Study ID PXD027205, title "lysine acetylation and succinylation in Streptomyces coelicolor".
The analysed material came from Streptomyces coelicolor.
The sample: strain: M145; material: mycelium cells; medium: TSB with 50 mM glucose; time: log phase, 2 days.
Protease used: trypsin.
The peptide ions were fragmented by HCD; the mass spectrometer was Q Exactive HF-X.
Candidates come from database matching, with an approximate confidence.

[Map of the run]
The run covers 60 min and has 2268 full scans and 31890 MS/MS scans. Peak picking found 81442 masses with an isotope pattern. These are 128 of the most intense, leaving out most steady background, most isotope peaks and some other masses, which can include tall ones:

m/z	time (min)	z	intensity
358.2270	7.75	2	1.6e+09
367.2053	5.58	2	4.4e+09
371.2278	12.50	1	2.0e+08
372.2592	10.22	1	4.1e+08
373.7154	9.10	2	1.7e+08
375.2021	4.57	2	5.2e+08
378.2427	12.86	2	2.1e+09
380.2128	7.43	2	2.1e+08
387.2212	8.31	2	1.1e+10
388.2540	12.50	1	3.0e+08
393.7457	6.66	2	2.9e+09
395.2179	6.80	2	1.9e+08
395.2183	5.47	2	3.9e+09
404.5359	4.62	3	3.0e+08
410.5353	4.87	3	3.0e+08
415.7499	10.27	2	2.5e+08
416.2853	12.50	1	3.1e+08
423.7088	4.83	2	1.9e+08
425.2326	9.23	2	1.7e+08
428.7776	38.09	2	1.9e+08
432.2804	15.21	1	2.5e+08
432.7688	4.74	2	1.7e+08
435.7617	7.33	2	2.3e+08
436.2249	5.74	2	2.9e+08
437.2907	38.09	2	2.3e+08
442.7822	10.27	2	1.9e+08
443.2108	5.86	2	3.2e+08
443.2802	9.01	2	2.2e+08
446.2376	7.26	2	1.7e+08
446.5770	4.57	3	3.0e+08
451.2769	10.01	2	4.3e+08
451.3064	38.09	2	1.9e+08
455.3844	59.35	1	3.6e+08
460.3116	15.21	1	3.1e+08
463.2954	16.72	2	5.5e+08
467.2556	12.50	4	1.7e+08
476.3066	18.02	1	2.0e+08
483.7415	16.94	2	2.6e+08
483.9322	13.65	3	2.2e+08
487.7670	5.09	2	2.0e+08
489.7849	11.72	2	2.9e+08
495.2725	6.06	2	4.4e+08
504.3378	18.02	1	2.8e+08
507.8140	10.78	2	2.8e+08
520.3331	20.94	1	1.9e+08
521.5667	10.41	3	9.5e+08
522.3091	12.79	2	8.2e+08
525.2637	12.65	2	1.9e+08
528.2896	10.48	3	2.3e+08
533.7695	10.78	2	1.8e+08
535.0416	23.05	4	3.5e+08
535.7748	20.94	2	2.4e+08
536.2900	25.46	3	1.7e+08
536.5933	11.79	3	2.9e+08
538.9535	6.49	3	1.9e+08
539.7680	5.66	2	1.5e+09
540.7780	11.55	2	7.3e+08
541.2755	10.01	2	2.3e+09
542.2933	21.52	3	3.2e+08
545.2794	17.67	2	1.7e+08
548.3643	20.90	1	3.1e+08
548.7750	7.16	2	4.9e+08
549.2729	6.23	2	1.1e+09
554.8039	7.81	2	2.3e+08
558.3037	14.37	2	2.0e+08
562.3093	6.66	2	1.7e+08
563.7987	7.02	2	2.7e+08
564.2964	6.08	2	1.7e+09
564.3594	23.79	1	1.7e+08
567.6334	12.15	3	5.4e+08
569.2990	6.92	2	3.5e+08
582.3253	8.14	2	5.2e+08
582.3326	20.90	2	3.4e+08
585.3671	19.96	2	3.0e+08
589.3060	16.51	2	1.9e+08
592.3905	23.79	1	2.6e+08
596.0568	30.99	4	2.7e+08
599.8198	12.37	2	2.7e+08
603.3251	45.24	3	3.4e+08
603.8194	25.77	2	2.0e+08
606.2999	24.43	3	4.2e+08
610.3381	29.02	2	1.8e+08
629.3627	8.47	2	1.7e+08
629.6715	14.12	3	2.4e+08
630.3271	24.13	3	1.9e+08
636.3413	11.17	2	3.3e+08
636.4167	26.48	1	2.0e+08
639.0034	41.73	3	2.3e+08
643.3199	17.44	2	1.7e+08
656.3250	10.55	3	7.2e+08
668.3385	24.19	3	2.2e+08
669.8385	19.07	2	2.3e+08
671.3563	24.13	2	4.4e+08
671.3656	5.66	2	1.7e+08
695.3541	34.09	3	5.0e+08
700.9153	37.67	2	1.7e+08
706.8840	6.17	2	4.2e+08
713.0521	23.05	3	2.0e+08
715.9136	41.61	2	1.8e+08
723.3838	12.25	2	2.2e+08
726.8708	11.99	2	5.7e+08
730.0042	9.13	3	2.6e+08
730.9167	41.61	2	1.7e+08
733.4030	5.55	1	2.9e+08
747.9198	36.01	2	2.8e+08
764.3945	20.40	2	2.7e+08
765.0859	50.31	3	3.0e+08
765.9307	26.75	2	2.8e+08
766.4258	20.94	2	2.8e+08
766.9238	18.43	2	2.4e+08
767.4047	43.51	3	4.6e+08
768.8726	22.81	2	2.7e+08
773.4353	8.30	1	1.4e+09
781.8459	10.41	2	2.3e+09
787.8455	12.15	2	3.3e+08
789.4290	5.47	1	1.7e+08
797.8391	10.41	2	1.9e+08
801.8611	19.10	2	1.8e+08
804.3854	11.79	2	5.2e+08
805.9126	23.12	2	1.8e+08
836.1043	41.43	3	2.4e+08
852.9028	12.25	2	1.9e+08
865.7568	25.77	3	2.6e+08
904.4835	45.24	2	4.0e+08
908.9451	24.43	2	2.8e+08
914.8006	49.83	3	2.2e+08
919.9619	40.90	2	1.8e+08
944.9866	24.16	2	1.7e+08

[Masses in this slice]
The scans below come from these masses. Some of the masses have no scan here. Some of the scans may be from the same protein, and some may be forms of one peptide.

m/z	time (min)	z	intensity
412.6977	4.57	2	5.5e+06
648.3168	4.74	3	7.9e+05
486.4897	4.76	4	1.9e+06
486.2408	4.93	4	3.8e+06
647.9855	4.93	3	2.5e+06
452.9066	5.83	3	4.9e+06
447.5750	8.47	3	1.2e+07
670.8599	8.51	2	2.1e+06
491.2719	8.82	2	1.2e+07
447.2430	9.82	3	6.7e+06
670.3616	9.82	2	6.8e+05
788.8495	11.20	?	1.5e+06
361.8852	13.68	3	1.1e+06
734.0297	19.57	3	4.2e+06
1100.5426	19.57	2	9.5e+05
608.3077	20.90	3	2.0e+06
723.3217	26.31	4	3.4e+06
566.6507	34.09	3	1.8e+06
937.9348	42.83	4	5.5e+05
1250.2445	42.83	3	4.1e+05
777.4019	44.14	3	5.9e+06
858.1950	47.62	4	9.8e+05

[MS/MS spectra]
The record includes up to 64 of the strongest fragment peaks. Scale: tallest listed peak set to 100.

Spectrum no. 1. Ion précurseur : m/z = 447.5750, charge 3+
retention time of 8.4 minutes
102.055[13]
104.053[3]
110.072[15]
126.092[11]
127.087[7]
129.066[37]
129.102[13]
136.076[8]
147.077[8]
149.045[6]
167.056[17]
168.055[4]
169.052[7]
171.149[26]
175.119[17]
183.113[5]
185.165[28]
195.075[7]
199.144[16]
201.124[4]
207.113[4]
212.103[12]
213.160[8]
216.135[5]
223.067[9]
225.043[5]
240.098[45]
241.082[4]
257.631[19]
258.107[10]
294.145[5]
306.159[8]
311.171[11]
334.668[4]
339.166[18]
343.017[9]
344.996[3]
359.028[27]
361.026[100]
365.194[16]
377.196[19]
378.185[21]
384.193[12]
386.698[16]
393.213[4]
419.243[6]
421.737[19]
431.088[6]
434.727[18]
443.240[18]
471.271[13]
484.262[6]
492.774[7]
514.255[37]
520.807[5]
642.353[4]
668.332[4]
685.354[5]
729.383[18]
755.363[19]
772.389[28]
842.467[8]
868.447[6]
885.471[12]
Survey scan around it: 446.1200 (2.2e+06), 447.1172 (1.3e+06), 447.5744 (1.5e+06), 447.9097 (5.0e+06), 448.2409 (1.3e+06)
Peak labels:
| m/z | ion |
|---|---|
| 175.119 | y(1) +R |
| 306.159 | y(2) +M |
| 377.196 | y(3) +A |
| 514.255 | y(4) +H |
| 257.631 | y(4)^2 |
| 685.354 | y(5) +K[Carbamyl] |
| 772.389 | y(6) +S |
| 386.698 | y(6)^2 |
| 885.471 | y(7) +I |
| 443.240 | y(7)^2 |
| 492.774 | y(8)^2 +V |
| 258.107 | b(2) +EQ |
| 668.332 | y(5)-NH3 |
| 334.668 | y(5)-NH3^2 |
| 755.363 | y(6)-NH3 |
| 378.185 | y(6)-NH3^2 |
| 868.447 | y(7)-NH3 |
| 434.727 | y(7)-NH3^2 |
| 484.262 | y(8)-NH3^2 |
| 240.098 | b(2)-H2O |
| 241.082 | b(2)-NH3 |
| 339.166 | b(3)-H2O |
| 102.055 | a(1) |
| 171.149 | int VV-CO |
| 183.113 | int IS-H2O |
| 185.165 | int VI-CO |
| 199.144 | int VV |
| 201.124 | int IS |
| 213.160 | int VI |
| 104.053 | imm M |
| 110.072 | imm H |
Proposed sequence: EQVVISK[Carbamyl]HAMR
Confidence in the match: strong, 90%
Alternatives: n/a

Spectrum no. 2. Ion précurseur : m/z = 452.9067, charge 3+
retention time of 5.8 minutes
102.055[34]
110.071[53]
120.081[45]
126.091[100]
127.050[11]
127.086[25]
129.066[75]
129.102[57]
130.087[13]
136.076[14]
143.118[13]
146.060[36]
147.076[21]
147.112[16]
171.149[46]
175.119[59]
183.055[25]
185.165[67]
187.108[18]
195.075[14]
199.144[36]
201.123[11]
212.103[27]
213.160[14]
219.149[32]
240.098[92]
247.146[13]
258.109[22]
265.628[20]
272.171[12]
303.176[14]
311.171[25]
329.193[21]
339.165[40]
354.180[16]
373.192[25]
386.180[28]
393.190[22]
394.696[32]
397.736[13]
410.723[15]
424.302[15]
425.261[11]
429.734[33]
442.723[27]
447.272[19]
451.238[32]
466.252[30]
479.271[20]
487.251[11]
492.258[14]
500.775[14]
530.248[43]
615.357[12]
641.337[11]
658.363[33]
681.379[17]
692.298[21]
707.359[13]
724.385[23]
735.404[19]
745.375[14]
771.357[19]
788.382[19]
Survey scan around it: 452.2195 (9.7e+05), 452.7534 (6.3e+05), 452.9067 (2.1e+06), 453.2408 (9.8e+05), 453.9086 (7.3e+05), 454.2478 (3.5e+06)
Compared with scan 1, this peptide measures about 16.00 Da heavier. Shared peaks include that scan's b(2) and y(1). Moved by the same mass, divided by the ion's charge: that scan's y(3) to 393.190, y(4) to 530.248, y(4)^2 to 265.628, y(6) to 788.382, y(6)^2 to 394.696.
Peak labels:
| m/z | ion |
|---|---|
| 175.119 | y(1) +R |
| 393.190 | y(3) +AM[Oxidation] |
| 530.248 | y(4) +H |
| 265.628 | y(4)^2 |
| 788.382 | y(6) +SK[Carbamyl] |
| 394.696 | y(6)^2 |
| 451.238 | y(7)^2 +I |
| 500.775 | y(8)^2 +V |
| 258.109 | b(2) +EQ |
| 329.193 | y(3)-CH4SO |
| 466.252 | y(4)-CH4SO |
| 724.385 | y(6)-CH4SO |
| 771.357 | y(6)-NH3 |
| 386.180 | y(6)-NH3^2 |
| 442.723 | y(7)-NH3^2 |
| 492.258 | y(8)-NH3^2 |
| 240.098 | b(2)-H2O |
| 339.165 | b(3)-H2O |
| 102.055 | a(1) |
| 110.071 | imm H |
Proposed sequence: EQVVISK[Carbamyl]HAM[Oxidation]R
Confidence in the match: strong, 90%
Alternatives: n/a

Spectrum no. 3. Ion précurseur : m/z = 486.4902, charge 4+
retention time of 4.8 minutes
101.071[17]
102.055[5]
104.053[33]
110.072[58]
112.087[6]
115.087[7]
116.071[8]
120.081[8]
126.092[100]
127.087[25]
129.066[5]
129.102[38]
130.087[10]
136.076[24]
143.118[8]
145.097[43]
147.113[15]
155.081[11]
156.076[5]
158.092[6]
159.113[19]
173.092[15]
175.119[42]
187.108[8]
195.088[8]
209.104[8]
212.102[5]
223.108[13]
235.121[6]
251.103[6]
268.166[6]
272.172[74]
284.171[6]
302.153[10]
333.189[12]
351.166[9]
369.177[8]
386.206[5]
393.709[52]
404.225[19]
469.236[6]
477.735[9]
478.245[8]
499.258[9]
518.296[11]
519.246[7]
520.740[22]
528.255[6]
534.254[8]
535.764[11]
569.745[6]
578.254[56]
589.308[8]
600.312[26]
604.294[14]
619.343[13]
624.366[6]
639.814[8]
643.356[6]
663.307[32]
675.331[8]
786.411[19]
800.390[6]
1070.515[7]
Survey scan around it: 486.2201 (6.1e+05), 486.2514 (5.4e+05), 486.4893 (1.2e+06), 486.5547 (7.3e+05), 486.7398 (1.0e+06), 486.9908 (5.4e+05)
Peak labels:
| m/z | ion |
|---|---|
| 175.119 | y(1) +R |
| 518.296 | y(4) +TLE |
| 619.343 | y(5) +T |
| 1070.515 | y(10) |
| 535.764 | y(10)^2 |
| 604.294 | y(11)^2 +H |
| 639.814 | y(12)^2 +A |
| 675.331 | y(13)^2 +A |
| 173.092 | b(2) +TA |
| 158.092 | y(1)-NH3 |
| 155.081 | b(2)-H2O |
| 520.740 | b(10)-H2O^2 |
| 145.097 | a(2) |
| 102.055 | imm E |
| 110.072 | imm H |
| 112.087 | imm R-NH3 |
| 126.092 | imm K(ac)-NH3 |
| 136.076 | imm Y |
| 143.118 | imm K(ac) |
Proposed sequence: TAK[Acetyl]SYAAHGEAGHTTLER picked at isotope +1
Confidence in the match: very strong, 99%
Alternatives: n/a

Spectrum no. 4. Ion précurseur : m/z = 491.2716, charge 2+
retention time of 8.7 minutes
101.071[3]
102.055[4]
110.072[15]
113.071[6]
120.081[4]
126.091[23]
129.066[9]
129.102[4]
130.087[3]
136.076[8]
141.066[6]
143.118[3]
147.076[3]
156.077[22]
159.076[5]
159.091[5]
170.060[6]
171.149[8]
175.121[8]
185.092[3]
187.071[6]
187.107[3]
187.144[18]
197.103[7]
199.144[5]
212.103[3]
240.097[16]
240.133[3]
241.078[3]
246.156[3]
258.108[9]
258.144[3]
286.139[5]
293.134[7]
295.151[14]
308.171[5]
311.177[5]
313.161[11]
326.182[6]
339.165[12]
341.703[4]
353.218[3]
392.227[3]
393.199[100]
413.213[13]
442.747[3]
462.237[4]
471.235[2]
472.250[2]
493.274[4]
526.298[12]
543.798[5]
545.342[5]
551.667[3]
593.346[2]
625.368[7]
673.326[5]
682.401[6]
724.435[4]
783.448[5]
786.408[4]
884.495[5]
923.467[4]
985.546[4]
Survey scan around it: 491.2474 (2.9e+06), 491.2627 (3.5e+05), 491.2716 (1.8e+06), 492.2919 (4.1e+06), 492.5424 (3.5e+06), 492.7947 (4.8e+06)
Relative to scan 1, the neutral mass is about 359.17 Da lighter. Shared peaks include that scan's b(2). Shifted by that mass: that scan's y(5) to 326.182 (y(2) here), y(6) to 413.213 (y(3) here), y(7) to 526.298 (y(4) here).
Peak labels:
| m/z | ion |
|---|---|
| 156.077 | y(1) +H |
| 326.182 | y(2) +K[Acetyl] |
| 413.213 | y(3) +S |
| 526.298 | y(4) +I |
| 625.368 | y(5) +V |
| 724.435 | y(6) +V |
| 258.108 | b(2) +EQ |
| 308.171 | y(2)-H2O |
| 240.097 | b(2)-H2O |
| 339.165 | b(3)-H2O |
| 102.055 | a(1) |
| 101.071 | imm Q |
| 110.072 | imm H |
| 126.091 | imm K(ac)-NH3 |
| 143.118 | imm K(ac) |
Proposed sequence: EQVVISK[Acetyl]H
Confidence in the match: very strong, 99%
Alternatives: n/a

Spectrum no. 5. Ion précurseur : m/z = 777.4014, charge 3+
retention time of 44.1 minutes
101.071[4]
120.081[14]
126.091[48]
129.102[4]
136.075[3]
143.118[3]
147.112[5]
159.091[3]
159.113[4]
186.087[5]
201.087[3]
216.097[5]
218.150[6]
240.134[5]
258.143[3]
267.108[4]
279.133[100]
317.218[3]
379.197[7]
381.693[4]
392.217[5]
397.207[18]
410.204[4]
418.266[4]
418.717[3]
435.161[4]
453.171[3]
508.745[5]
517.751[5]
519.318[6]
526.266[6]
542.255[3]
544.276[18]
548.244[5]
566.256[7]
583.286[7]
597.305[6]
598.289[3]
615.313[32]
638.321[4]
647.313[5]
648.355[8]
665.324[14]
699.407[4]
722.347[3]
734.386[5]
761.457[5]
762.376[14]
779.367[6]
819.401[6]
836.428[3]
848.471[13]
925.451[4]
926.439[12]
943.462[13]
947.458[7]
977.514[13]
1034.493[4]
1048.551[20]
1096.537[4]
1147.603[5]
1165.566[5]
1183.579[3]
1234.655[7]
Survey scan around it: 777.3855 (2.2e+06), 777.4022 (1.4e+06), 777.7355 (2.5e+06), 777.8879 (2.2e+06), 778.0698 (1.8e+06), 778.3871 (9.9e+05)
Peak labels:
| m/z | ion |
|---|---|
| 147.112 | y(1) +K |
| 218.150 | y(2) +A |
| 317.218 | y(3) +V |
| 159.113 | y(3)^2 |
| 418.266 | y(4) +T |
| 519.318 | y(5) +T |
| 648.355 | y(6) +E |
| 848.471 | y(8) +SL |
| 977.514 | y(9) +E |
| 1048.551 | y(10) +A |
| 1234.655 | y(12) +SV |
| 734.386 | y(21)^3 |
| 267.108 | b(2) +EH |
| 453.171 | b(4) +GE |
| 566.256 | b(5) +L |
| 665.324 | b(6) +V |
| 722.347 | b(7) +G |
| 779.367 | b(8) +G |
| 926.439 | b(9) +F |
| 1096.537 | b(10) +K[Acetyl] |
| 1183.579 | b(11) +S |
| 129.102 | y(1)-H2O |
| 435.161 | b(4)-H2O |
| 548.244 | b(5)-H2O |
| 647.313 | b(6)-H2O |
| 1165.566 | b(11)-H2O |
| 583.286 | b(11)-H2O^2 |
| 240.134 | int SVA-H2O |
| 258.143 | int SVA |
| 120.081 | imm F |
| 126.091 | imm K(ac)-NH3 |
| 143.118 | imm K(ac) |
Proposed sequence: EHGELVGGFK[Acetyl]SVAESLETTVAK
Confidence in the match: very strong, 99%
Alternatives: n/a

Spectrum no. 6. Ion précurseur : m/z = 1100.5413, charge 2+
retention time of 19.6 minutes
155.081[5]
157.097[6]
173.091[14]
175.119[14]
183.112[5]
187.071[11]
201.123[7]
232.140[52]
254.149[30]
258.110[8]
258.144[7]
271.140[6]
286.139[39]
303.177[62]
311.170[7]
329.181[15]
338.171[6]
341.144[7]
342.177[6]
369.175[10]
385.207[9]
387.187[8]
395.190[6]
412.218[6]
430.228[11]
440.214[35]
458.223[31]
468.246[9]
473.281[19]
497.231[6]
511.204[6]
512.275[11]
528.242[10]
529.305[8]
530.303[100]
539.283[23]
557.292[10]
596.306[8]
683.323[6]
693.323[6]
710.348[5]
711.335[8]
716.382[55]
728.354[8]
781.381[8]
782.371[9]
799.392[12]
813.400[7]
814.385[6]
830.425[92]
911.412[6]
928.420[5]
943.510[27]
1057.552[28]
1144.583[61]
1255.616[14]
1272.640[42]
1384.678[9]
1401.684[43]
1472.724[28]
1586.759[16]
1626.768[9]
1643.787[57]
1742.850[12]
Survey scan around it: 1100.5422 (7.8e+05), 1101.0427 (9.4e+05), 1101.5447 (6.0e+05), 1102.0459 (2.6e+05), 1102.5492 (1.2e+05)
Peak labels:
| m/z | ion |
|---|---|
| 175.119 | y(1) +R |
| 232.140 | y(2) +G |
| 303.177 | y(3) +A |
| 473.281 | y(4) +K[Acetyl] |
| 530.303 | y(5) +G |
| 716.382 | y(6) +W |
| 830.425 | y(7) +N |
| 943.510 | y(8) +I |
| 1057.552 | y(9) +N |
| 1144.583 | y(10) +S |
| 1272.640 | y(11) +Q |
| 1401.684 | y(12) +E |
| 1472.724 | y(13) +A |
| 1586.759 | y(14) +N |
| 1643.787 | y(15) +G |
| 1742.850 | y(16) +V |
| 173.091 | b(2) +AT |
| 329.181 | b(4) +VG |
| 458.223 | b(5) +E |
| 557.292 | b(6) +V |
| 728.354 | b(8) +GN |
| 799.392 | b(9) +A |
| 813.400 | y(7)-NH3 |
| 1255.616 | y(11)-NH3 |
| 1626.768 | y(15)-NH3 |
| 155.081 | b(2)-H2O |
| 254.149 | b(3)-H2O |
| 311.170 | b(4)-H2O |
| 440.214 | b(5)-H2O |
| 539.283 | b(6)-H2O |
| 596.306 | b(7)-H2O |
| 710.348 | b(8)-H2O |
| 711.335 | b(8)-NH3 |
| 781.381 | b(9)-H2O |
| 782.371 | b(9)-NH3 |
| 911.412 | b(10)-NH3 |
| 430.228 | a(5) |
| 157.097 | int VG |
| 183.112 | int TV-H2O |
| 187.071 | int GE |
| 201.123 | int TV |
| 258.144 | int TVG |
| 271.140 | int VGN |
| 286.139 | int VGE |
| 342.177 | int NIN |
| 385.207 | int VGEV |
| 387.187 | int TVGE |
Proposed sequence: ATVGEVGNAEQSNINWGK[Acetyl]AGR
Confidence in the match: very strong, 99%
Alternatives: n/a

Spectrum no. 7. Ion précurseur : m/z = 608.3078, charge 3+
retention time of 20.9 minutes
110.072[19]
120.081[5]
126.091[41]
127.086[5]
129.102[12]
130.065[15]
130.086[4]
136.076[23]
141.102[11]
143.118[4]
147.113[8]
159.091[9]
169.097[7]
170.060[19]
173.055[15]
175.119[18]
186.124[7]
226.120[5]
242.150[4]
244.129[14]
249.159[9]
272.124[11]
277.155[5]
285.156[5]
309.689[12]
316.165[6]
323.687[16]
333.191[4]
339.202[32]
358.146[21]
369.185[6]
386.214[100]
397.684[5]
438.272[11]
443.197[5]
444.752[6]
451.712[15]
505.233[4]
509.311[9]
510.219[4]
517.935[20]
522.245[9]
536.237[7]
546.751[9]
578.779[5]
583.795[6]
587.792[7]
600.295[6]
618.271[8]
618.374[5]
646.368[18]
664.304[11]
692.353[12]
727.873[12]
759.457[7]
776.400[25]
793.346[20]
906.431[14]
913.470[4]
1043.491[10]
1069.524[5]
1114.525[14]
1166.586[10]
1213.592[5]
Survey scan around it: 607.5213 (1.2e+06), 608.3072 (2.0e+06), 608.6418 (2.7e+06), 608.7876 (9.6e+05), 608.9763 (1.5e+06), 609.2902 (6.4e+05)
Peak labels:
| m/z | ion |
|---|---|
| 175.119 | y(1) +R |
| 386.214 | y(3) +PN |
| 664.304 | y(5) +YD |
| 793.346 | y(6) +E |
| 906.431 | y(7) +I |
| 1043.491 | y(8) +H |
| 522.245 | y(8)^2 |
| 1114.525 | y(9) +A |
| 1213.592 | y(10) +V |
| 692.353 | y(11)^2 +K[Acetyl] |
| 727.873 | y(12)^2 +A |
| 776.400 | y(13)^2 +P |
| 517.935 | y(13)^3 |
| 173.055 | b(2) +DG |
| 272.124 | b(3) +V |
| 369.185 | y(3)-NH3 |
| 244.129 | a(3) |
| 141.102 | int PA-CO |
| 169.097 | int PA |
| 242.150 | int AK[Acetyl] |
| 339.202 | int PAK[Acetyl] |
| 438.272 | int VPAK[Acetyl] |
| 509.311 | int PAK[Acetyl]VA |
| 646.368 | int PAK[Acetyl]VAH |
| 110.072 | imm H |
| 126.091 | imm K(ac)-NH3 |
| 136.076 | imm Y |
| 143.118 | imm K(ac) |
Proposed sequence: DGVPAK[Acetyl]VAHIEYDPNR
Confidence in the match: very strong, 99%
Alternatives: n/a

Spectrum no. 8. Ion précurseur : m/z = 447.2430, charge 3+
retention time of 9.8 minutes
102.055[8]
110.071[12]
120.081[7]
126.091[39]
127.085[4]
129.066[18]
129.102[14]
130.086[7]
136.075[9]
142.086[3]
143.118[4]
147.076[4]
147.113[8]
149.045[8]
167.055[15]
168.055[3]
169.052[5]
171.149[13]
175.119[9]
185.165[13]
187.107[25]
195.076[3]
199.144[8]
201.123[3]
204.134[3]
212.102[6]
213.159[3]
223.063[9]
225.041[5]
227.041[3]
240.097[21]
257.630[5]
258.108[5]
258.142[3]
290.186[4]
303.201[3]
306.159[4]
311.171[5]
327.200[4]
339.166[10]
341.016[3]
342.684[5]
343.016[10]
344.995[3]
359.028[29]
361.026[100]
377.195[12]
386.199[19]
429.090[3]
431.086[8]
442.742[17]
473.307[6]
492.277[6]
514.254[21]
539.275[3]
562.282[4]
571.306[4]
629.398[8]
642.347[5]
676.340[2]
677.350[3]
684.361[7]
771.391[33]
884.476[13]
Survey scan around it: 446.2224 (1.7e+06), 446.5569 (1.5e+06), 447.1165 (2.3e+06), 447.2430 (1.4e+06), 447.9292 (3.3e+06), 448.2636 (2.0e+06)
Relative to scan 4, the neutral mass is about 358.18 Da heavier. Shared peaks include scan 4's b(2). Moved by the same mass: that scan's y(1) to 514.254 (y(4) here), y(2) to 684.361 (y(5) here), y(3) to 771.391 (y(6) here), y(4) to 884.476 (y(7) here).
Peak labels:
| m/z | ion |
|---|---|
| 175.119 | y(1) +R |
| 306.159 | y(2) +M |
| 377.195 | y(3) +A |
| 514.254 | y(4) +H |
| 257.630 | y(4)^2 |
| 684.361 | y(5) +K[Acetyl] |
| 342.684 | y(5)^2 |
| 771.391 | y(6) +S |
| 386.199 | y(6)^2 |
| 884.476 | y(7) +I |
| 442.742 | y(7)^2 |
| 492.277 | y(8)^2 +V |
| 258.108 | b(2) +EQ |
| 240.097 | b(2)-H2O |
| 339.166 | b(3)-H2O |
| 102.055 | a(1) |
| 327.200 | int QVV |
| 110.071 | imm H |
| 126.091 | imm K(ac)-NH3 |
| 143.118 | imm K(ac) |
Proposed sequence: EQVVISK[Acetyl]HAMR
Confidence in the match: very strong, 99%
Alternatives: n/a

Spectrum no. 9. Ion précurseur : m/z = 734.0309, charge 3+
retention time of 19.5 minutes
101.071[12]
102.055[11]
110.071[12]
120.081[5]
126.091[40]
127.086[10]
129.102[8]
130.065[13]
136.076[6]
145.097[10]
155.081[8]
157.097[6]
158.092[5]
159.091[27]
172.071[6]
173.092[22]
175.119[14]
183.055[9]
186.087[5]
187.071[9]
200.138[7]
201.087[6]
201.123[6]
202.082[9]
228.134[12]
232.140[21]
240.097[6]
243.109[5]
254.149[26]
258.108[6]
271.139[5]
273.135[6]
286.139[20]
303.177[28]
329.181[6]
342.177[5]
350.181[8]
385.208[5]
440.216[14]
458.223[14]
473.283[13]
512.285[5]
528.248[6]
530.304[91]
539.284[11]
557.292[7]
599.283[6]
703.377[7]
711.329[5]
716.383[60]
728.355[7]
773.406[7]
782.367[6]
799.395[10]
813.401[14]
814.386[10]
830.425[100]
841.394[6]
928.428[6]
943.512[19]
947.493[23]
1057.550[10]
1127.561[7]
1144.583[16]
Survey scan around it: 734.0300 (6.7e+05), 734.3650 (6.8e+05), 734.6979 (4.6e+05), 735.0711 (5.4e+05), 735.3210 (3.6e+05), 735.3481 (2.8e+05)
Same neutral mass as scan 6, at another charge and at about the same time. Recurring here: scan 6's y(3), y(4), y(5), y(6), y(7), y(8), y(9) and y(10).
Peak labels:
| m/z | ion |
|---|---|
| 175.119 | y(1) +R |
| 232.140 | y(2) +G |
| 303.177 | y(3) +A |
| 473.283 | y(4) +K[Acetyl] |
| 530.304 | y(5) +G |
| 716.383 | y(6) +W |
| 830.425 | y(7) +N |
| 943.512 | y(8) +I |
| 1057.550 | y(9) +N |
| 1144.583 | y(10) +S |
| 173.092 | b(2) +AT |
| 329.181 | b(4) +VG |
| 458.223 | b(5) +E |
| 557.292 | b(6) +V |
| 728.355 | b(8) +GN |
| 799.395 | b(9) +A |
| 928.428 | b(10) +E |
| 158.092 | y(1)-NH3 |
| 350.181 | y(6)-NH3^2 |
| 813.401 | y(7)-NH3 |
| 1127.561 | y(10)-NH3 |
| 155.081 | b(2)-H2O |
| 254.149 | b(3)-H2O |
| 440.216 | b(5)-H2O |
| 539.284 | b(6)-H2O |
| 711.329 | b(8)-NH3 |
| 782.367 | b(9)-NH3 |
| 145.097 | a(2) |
| 129.102 | int VG-CO |
| 157.097 | int VG |
| 172.071 | int GN |
| 186.087 | int NA |
| 187.071 | int GE |
| 200.138 | int NI-CO |
| 201.087 | int AE |
| 201.123 | int TV |
| 202.082 | int SN |
| 228.134 | int NI |
| 240.097 | int EQ-H2O |
| 243.109 | int GNA |
| 258.108 | int EQ |
| 271.139 | int VGN |
| 286.139 | int VGE |
| 342.177 | int NIN |
| 385.208 | int VGEV |
| 101.071 | imm Q |
| 102.055 | imm E |
| 126.091 | imm K(ac)-NH3 |
| 159.091 | imm W |
Proposed sequence: ATVGEVGNAEQSNINWGK[Acetyl]AGR
Confidence in the match: very strong, 99%
Alternatives: n/a

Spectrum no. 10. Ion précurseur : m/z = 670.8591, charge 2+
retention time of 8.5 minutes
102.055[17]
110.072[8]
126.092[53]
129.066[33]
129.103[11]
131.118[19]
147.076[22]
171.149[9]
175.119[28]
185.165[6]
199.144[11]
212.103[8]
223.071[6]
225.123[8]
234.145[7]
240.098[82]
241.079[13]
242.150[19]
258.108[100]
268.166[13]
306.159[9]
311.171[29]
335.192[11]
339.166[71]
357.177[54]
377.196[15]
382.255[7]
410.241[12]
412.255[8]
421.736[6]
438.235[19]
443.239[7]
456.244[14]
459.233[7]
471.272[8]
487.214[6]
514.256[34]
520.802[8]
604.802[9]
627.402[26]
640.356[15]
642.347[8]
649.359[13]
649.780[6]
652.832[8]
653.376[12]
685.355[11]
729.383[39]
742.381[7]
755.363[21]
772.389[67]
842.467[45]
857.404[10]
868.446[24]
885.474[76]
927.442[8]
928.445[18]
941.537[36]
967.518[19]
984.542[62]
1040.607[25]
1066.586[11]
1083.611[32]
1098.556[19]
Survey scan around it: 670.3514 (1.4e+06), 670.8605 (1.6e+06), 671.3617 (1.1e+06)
The same neutral mass as scan 1, in a different charge state and at about the same time. The peaks in common include that scan's y(1), y(2), y(3), y(4), y(5), y(6), y(7) and y(7)^2.
Peak labels:
| m/z | ion |
|---|---|
| 175.119 | y(1) +R |
| 306.159 | y(2) +M |
| 377.196 | y(3) +A |
| 514.256 | y(4) +H |
| 685.355 | y(5) +K[Carbamyl] |
| 772.389 | y(6) +S |
| 885.474 | y(7) +I |
| 443.239 | y(7)^2 |
| 984.542 | y(8) +V |
| 1083.611 | y(9) +V |
| 258.108 | b(2) +EQ |
| 357.177 | b(3) +V |
| 456.244 | b(4) +V |
| 755.363 | y(6)-NH3 |
| 868.446 | y(7)-NH3 |
| 967.518 | y(8)-NH3 |
| 1066.586 | y(9)-NH3 |
| 240.098 | b(2)-H2O |
| 241.079 | b(2)-NH3 |
| 339.166 | b(3)-H2O |
| 438.235 | b(4)-H2O |
| 102.055 | a(1) |
| 171.149 | int VV-CO |
| 199.144 | int VV |
| 110.072 | imm H |
Proposed sequence: EQVVISK[Carbamyl]HAMR
Confidence in the match: strong, 90%
Alternatives: n/a

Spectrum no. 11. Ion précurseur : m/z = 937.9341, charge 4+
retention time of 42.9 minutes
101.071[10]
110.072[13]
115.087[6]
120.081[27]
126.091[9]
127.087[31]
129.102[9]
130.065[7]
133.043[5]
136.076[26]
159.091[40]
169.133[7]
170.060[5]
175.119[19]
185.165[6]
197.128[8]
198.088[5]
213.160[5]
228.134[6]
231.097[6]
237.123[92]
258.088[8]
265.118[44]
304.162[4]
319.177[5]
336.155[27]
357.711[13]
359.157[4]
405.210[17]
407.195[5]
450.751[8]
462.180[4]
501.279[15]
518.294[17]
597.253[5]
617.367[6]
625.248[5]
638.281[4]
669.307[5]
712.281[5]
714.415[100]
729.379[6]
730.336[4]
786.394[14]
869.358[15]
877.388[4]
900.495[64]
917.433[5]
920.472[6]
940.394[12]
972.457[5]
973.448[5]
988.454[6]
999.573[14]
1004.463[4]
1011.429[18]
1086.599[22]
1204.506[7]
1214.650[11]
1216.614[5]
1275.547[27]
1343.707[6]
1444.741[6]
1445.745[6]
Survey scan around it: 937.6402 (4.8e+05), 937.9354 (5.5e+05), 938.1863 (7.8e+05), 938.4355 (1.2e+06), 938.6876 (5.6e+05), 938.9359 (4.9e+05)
Peak labels:
| m/z | ion |
|---|---|
| 175.119 | y(1) +R |
| 304.162 | y(2) +E |
| 405.210 | y(3) +T |
| 518.294 | y(4) +L |
| 617.367 | y(5) +V |
| 714.415 | y(6) +P |
| 357.711 | y(6)^2 |
| 900.495 | y(7) +W |
| 450.751 | y(7)^2 |
| 999.573 | y(8) +V |
| 1086.599 | y(9) +S |
| 1214.650 | y(10) +Q |
| 1343.707 | y(11) +E |
| 1444.741 | y(12) +T |
| 265.118 | b(2) +TY |
| 336.155 | b(3) +A |
| 407.195 | b(4) +A |
| 973.448 | b(10) |
| 1204.506 | b(12) +C[Carbamidomethyl]A |
| 1275.547 | b(13) +A |
| 638.281 | b(13)^2 |
| 237.123 | a(2) |
| 169.133 | int PV-CO |
| 185.165 | int VL-CO |
| 197.128 | int PV |
| 213.160 | int VL |
| 231.097 | int TE |
| 359.157 | int TEQ |
| 462.180 | int PC[Carbamidomethyl]FG |
| 625.248 | int PC[Carbamidomethyl]FGY |
| 712.281 | int PC[Carbamidomethyl]FGYS |
| 101.071 | imm Q |
| 110.072 | imm H |
| 120.081 | imm F |
| 126.091 | imm K(ac)-NH3 |
| 133.043 | imm C(cam) |
| 136.076 | imm Y |
| 159.091 | imm W |
| 1445.745 | y(12)+i |
Proposed sequence: TYAAGGDVTHC[Carbamidomethyl]AAPC[Carbamidomethyl]FGYSFK[Acetyl]TEQSVWPVLTER picked at isotope +1
Confidence in the match: very strong, 99%
Alternatives: n/a

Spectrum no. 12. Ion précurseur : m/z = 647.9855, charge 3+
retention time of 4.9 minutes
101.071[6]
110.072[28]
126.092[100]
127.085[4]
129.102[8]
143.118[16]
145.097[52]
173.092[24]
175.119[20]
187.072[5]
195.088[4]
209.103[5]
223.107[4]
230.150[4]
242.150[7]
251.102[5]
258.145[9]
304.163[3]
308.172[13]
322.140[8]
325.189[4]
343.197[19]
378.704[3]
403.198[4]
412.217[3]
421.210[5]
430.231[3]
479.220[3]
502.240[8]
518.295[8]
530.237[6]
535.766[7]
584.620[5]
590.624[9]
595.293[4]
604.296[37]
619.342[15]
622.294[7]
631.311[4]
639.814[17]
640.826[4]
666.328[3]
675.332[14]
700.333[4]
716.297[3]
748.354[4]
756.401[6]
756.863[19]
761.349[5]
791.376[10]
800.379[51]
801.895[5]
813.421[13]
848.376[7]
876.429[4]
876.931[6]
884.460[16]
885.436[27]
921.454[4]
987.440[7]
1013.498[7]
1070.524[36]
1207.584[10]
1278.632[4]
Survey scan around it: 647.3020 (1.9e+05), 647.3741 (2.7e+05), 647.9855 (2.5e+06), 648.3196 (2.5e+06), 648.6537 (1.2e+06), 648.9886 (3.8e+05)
Peak labels:
| m/z | ion |
|---|---|
| 175.119 | y(1) +R |
| 304.163 | y(2) +E |
| 518.295 | y(4) +TL |
| 619.342 | y(5) +T |
| 756.401 | y(6) +H |
| 378.704 | y(6)^2 |
| 813.421 | y(7) +G |
| 884.460 | y(8) +A |
| 1013.498 | y(9) +E |
| 1070.524 | y(10) +G |
| 535.766 | y(10)^2 |
| 1207.584 | y(11) +H |
| 604.296 | y(11)^2 |
| 1278.632 | y(12) +A |
| 639.814 | y(12)^2 |
| 675.332 | y(13)^2 +A |
| 756.863 | y(14)^2 +Y |
| 800.379 | y(15)^2 +S |
| 885.436 | y(16)^2 +K[Acetyl] |
| 590.624 | y(16)^3 |
| 173.092 | b(2) +TA |
| 343.197 | b(3) +K[Acetyl] |
| 430.231 | b(4) +S |
| 595.293 | y(11)-H2O^2 |
| 666.328 | y(13)-H2O^2 |
| 748.354 | y(14)-NH3^2 |
| 791.376 | y(15)-H2O^2 |
| 876.429 | y(16)-H2O^2 |
| 325.189 | b(3)-H2O |
| 412.217 | b(4)-H2O |
| 145.097 | a(2) |
| 187.072 | int GE |
| 195.088 | int HG |
| 209.103 | int AH |
| 223.107 | int SY-CO |
| 230.150 | int K[Acetyl]S-CO |
| 242.150 | int AK[Acetyl] |
| 251.102 | int SY |
| 258.145 | int K[Acetyl]S |
| 322.140 | int SYA |
| 403.198 | int K[Acetyl]SY-H2O |
| 421.210 | int K[Acetyl]SY |
| 110.072 | imm H |
| 126.092 | imm K(ac)-NH3 |
| 143.118 | imm K(ac) |
| 876.931 | y(16)-H2O^2+i |
Proposed sequence: TAK[Acetyl]SYAAHGEAGHTTLER
Confidence in the match: very strong, 99%
Alternatives: n/a

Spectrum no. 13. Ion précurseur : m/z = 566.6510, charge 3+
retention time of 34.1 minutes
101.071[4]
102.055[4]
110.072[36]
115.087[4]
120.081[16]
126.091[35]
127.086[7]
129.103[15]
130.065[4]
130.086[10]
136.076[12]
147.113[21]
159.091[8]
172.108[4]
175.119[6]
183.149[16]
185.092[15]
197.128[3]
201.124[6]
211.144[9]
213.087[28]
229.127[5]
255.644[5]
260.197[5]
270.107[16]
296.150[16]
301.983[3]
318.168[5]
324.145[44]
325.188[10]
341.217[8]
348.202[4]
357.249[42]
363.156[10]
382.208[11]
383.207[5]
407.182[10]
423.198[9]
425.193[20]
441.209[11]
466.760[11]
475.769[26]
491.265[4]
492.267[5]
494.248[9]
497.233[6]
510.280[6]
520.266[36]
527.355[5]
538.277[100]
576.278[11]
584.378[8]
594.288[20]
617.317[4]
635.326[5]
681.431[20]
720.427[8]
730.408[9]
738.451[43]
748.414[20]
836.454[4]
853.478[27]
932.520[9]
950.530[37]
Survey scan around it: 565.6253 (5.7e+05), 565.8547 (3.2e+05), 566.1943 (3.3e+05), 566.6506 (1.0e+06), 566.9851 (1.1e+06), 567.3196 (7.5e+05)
Peak labels:
| m/z | ion |
|---|---|
| 147.113 | y(1) +K |
| 260.197 | y(2) +I |
| 357.249 | y(3) +P |
| 527.355 | y(4) +K[Acetyl] |
| 584.378 | y(5) +G |
| 681.431 | y(6) +P |
| 341.217 | y(6)^2 |
| 738.451 | y(7) +G |
| 853.478 | y(8) +D |
| 950.530 | y(9) +P |
| 475.769 | y(9)^2 |
| 324.145 | b(2) +HW |
| 425.193 | b(3) +T |
| 538.277 | b(4) +L |
| 635.326 | b(5) +P |
| 318.168 | b(5)^2 |
| 748.414 | b(6) +L |
| 129.103 | y(1)-H2O |
| 130.086 | y(1)-NH3 |
| 836.454 | y(8)-NH3 |
| 932.520 | y(9)-H2O |
| 466.760 | y(9)-H2O^2 |
| 407.182 | b(3)-H2O |
| 520.266 | b(4)-H2O |
| 617.317 | b(5)-H2O |
| 730.408 | b(6)-H2O |
| 296.150 | a(2) |
| 510.280 | a(4) |
| 183.149 | int LP-CO |
| 185.092 | int PD-CO |
| 211.144 | int LP |
| 213.087 | int PD |
| 270.107 | int PDG |
| 325.188 | int PGK[Acetyl] |
| 382.208 | int GPGK[Acetyl] |
| 594.288 | int PDGPGK[Acetyl] |
| 110.072 | imm H |
| 126.091 | imm K(ac)-NH3 |
| 159.091 | imm W |
Proposed sequence: HWTLPLPDGPGK[Acetyl]PIK
Confidence in the match: very strong, 99%
Alternatives: n/a

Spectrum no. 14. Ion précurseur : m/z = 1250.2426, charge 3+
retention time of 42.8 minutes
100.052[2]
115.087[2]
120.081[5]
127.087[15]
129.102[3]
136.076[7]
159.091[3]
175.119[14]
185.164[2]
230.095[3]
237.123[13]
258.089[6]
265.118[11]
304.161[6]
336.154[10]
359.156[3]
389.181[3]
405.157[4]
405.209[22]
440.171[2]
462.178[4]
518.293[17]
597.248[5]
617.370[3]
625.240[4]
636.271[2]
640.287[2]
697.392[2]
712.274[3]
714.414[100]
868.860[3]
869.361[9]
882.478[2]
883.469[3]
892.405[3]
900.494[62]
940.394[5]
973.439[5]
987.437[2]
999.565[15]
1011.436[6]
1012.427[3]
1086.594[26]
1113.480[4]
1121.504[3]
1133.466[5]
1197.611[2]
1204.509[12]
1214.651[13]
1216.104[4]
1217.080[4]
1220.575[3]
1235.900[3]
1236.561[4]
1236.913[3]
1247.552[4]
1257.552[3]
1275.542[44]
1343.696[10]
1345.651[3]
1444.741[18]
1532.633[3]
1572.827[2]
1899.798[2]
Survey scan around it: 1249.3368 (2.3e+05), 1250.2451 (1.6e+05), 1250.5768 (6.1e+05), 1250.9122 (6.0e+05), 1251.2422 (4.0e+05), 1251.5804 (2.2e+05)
Peak labels:
| m/z | ion |
|---|---|
| 175.119 | y(1) +R |
| 304.161 | y(2) +E |
| 405.209 | y(3) +T |
| 518.293 | y(4) +L |
| 714.414 | y(6) +PV |
| 900.494 | y(7) +W |
| 999.565 | y(8) +V |
| 1086.594 | y(9) +S |
| 1214.651 | y(10) +Q |
| 1343.696 | y(11) +E |
| 1444.741 | y(12) +T |
| 265.118 | b(2) +TY |
| 336.154 | b(3) +A |
| 973.439 | b(10) |
| 1133.466 | b(11) +C[Carbamidomethyl] |
| 1204.509 | b(12) +A |
| 1275.542 | b(13) +A |
| 1532.633 | b(15) +PC[Carbamidomethyl] |
| 868.860 | b(17)^2 +FG |
| 697.392 | y(6)-NH3 |
| 882.478 | y(7)-H2O |
| 883.469 | y(7)-NH3 |
| 389.181 | b(4)-H2O |
| 237.123 | a(2) |
| 1247.552 | a(13) |
| 230.095 | int PC[Carbamidomethyl]-CO |
| 258.089 | int PC[Carbamidomethyl] |
| 359.156 | int TEQ |
| 405.157 | int PC[Carbamidomethyl]F |
| 440.171 | int HC[Carbamidomethyl]AA |
| 462.178 | int PC[Carbamidomethyl]FG |
| 625.240 | int PC[Carbamidomethyl]FGY |
| 712.274 | int PC[Carbamidomethyl]FGYS |
| 120.081 | imm F |
| 136.076 | imm Y |
| 159.091 | imm W |
| 869.361 | b(17)^2+i |
Proposed sequence: TYAAGGDVTHC[Carbamidomethyl]AAPC[Carbamidomethyl]FGYSFK[Acetyl]TEQSVWPVLTER picked at isotope +1
Confidence in the match: very strong, 99%
Alternatives: n/a

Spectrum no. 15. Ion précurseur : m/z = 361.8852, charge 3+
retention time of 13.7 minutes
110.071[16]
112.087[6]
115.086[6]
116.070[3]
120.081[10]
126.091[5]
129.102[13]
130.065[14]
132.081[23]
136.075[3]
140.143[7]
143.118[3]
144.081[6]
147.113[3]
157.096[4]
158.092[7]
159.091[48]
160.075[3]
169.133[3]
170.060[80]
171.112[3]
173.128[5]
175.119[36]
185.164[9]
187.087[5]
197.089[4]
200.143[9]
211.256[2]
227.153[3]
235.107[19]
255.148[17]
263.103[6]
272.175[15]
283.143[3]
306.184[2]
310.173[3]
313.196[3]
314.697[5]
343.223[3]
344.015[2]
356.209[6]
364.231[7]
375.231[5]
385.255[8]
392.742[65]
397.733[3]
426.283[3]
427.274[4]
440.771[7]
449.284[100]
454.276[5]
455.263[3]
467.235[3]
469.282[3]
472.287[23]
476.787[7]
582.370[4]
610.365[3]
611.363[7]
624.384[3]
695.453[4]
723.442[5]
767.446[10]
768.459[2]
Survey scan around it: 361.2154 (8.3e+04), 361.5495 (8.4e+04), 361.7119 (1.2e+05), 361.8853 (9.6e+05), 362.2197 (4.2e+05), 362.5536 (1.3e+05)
Peak labels:
| m/z | ion |
|---|---|
| 175.119 | y(1) +R |
| 375.231 | y(3) +TV |
| 472.287 | y(4) +P |
| 314.697 | y(5)^2 +R |
| 364.231 | y(6)^2 +V |
| 392.742 | y(7)^2 +G |
| 449.284 | y(8)^2 +L |
| 455.263 | b(8)^2 |
| 158.092 | y(1)-NH3 |
| 454.276 | y(4)-H2O |
| 611.363 | y(5)-NH3 |
| 306.184 | y(5)-NH3^2 |
| 767.446 | y(7)-NH3 |
| 440.771 | y(8)-NH3^2 |
| 272.175 | a(2) |
| 356.209 | precursor-NH3^3 |
| 129.102 | int GV-CO |
| 143.118 | int LG-CO |
| 157.096 | int GV |
| 171.112 | int LG |
| 313.196 | int GVR |
| 426.283 | int LGVR |
| 112.087 | imm R-NH3 |
| 159.091 | imm W |
Proposed sequence: WLGVRPTVR
Confidence in the match: very strong, 99%
Alternatives: n/a

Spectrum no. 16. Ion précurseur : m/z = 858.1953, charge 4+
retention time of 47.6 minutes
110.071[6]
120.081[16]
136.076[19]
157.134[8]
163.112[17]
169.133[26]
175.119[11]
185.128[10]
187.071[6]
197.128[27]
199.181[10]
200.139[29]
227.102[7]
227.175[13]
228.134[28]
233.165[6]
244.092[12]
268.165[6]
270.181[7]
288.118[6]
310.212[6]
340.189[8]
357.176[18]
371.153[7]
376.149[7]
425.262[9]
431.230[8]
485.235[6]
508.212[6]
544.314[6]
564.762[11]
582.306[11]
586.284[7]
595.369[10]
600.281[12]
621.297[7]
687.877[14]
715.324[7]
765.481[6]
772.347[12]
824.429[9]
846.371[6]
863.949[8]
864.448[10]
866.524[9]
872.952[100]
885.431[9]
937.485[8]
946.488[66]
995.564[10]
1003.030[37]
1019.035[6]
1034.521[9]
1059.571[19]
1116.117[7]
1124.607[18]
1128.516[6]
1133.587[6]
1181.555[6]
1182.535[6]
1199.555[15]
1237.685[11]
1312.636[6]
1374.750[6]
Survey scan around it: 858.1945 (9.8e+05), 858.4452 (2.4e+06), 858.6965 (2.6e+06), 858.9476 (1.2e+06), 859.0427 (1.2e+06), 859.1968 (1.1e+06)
Peak labels:
| m/z | ion |
|---|---|
| 175.119 | y(1) +R |
| 425.262 | y(3) +HL |
| 595.369 | y(4) +K[Acetyl] |
| 765.481 | y(6) +AV |
| 866.524 | y(7) +T |
| 995.564 | y(8) +E |
| 1124.607 | y(9) +E |
| 1237.685 | y(10) +L |
| 1374.750 | y(11) +H |
| 687.877 | y(11)^2 |
| 824.429 | y(14)^2 +SAD |
| 872.952 | y(15)^2 +P |
| 582.306 | y(15)^3 |
| 946.488 | y(16)^2 +F |
| 1003.030 | y(17)^2 +I |
| 1059.571 | y(18)^2 +L |
| 1116.117 | y(19)^2 +L |
| 228.134 | b(2) +NL |
| 357.176 | b(3) +E |
| 485.235 | b(4) +Q |
| 586.284 | b(5) +T |
| 772.347 | b(7) +GE |
| 885.431 | b(8) +I |
| 1128.516 | b(11) +ADG |
| 1199.555 | b(12) +A |
| 1312.636 | b(13) +L |
| 863.949 | y(15)-H2O^2 |
| 864.448 | y(15)-NH3^2 |
| 937.485 | y(16)-H2O^2 |
| 1181.555 | b(12)-H2O |
| 1182.535 | b(12)-NH3 |
| 200.139 | a(2) |
| 157.134 | int IA-CO |
| 185.128 | int IA |
| 187.071 | int GE |
| 199.181 | int LL-CO |
| 227.175 | int LL |
| 244.092 | int ADG |
| 270.181 | int VK[Acetyl] |
| 288.118 | int TGE |
| 508.212 | int PSADH |
| 621.297 | int PSADHL |
| 110.071 | imm H |
| 120.081 | imm F |
Proposed sequence: NLEQTGEIADGALLIFPSADHLEETAVK[Acetyl]HLR
Confidence in the match: very strong, 99%
Alternatives: n/a

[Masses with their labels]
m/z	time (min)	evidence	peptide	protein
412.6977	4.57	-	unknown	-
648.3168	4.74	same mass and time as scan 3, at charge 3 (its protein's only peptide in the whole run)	TAK[Acetyl]SYAAHGEAGHTTLER picked at isotope +1	Peptidase (Q9FCK3) (rests on one peptide)
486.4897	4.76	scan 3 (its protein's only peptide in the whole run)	TAK[Acetyl]SYAAHGEAGHTTLER picked at isotope +1	Peptidase (Q9FCK3) (rests on one peptide)
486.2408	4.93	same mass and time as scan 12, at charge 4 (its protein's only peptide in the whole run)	TAK[Acetyl]SYAAHGEAGHTTLER	Peptidase (Q9FCK3) (rests on one peptide)
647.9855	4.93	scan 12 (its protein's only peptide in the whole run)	TAK[Acetyl]SYAAHGEAGHTTLER	Peptidase (Q9FCK3) (rests on one peptide)
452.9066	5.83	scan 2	EQVVISK[Carbamyl]HAM[Oxidation]R	Oligopeptide transport system integral membrane protein (O86573)
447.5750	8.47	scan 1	EQVVISK[Carbamyl]HAMR	Oligopeptide transport system integral membrane protein (O86573)
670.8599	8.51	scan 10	EQVVISK[Carbamyl]HAMR	Oligopeptide transport system integral membrane protein (O86573)
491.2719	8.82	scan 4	EQVVISK[Acetyl]H	Oligopeptide transport system integral membrane protein (O86573)
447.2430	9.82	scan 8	EQVVISK[Acetyl]HAMR	Oligopeptide transport system integral membrane protein (O86573)
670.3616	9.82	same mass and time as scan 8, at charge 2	EQVVISK[Acetyl]HAMR	Oligopeptide transport system integral membrane protein (O86573)
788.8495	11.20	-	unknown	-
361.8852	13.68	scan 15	WLGVRPTVR	rplB
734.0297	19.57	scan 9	ATVGEVGNAEQSNINWGK[Acetyl]AGR	rplB
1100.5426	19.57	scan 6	ATVGEVGNAEQSNINWGK[Acetyl]AGR	rplB
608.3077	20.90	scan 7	DGVPAK[Acetyl]VAHIEYDPNR	rplB
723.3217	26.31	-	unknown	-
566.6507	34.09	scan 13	HWTLPLPDGPGK[Acetyl]PIK	ATP/GTP-binding protein (Q9AD98)
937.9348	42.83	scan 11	TYAAGGDVTHC[Carbamidomethyl]AAPC[Carbamidomethyl]FGYSFK[Acetyl]TEQSVWPVLTER picked at isotope +1	Oligopeptide transport system integral membrane protein (O86573)
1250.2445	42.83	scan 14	TYAAGGDVTHC[Carbamidomethyl]AAPC[Carbamidomethyl]FGYSFK[Acetyl]TEQSVWPVLTER picked at isotope +1	Oligopeptide transport system integral membrane protein (O86573)
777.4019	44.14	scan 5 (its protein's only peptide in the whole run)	EHGELVGGFK[Acetyl]SVAESLETTVAK	grpE (rests on one peptide)
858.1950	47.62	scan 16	NLEQTGEIADGALLIFPSADHLEETAVK[Acetyl]HLR	ATP/GTP-binding protein (Q9AD98)

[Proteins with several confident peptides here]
- Scans 1, 2, 4, 8, 10, 11 and 14: 3 peptides of Oligopeptide transport system integral membrane protein (SCO5478, O86573). These scans cover residues 81-113 and 241-251 of its 332 residues.
- Scans 6, 7, 9 and 15: 3 peptides of Large ribosomal subunit protein uL2 (rplB, Q9L0D7). These scans cover residues 73-88, 191-211 and 214-222 of its 278 residues.
- Scans 13 and 16: 2 peptides of ATP/GTP-binding protein (SCO1669, Q9AD98). These scans cover residues 138-152 and 173-203 of its 351 residues.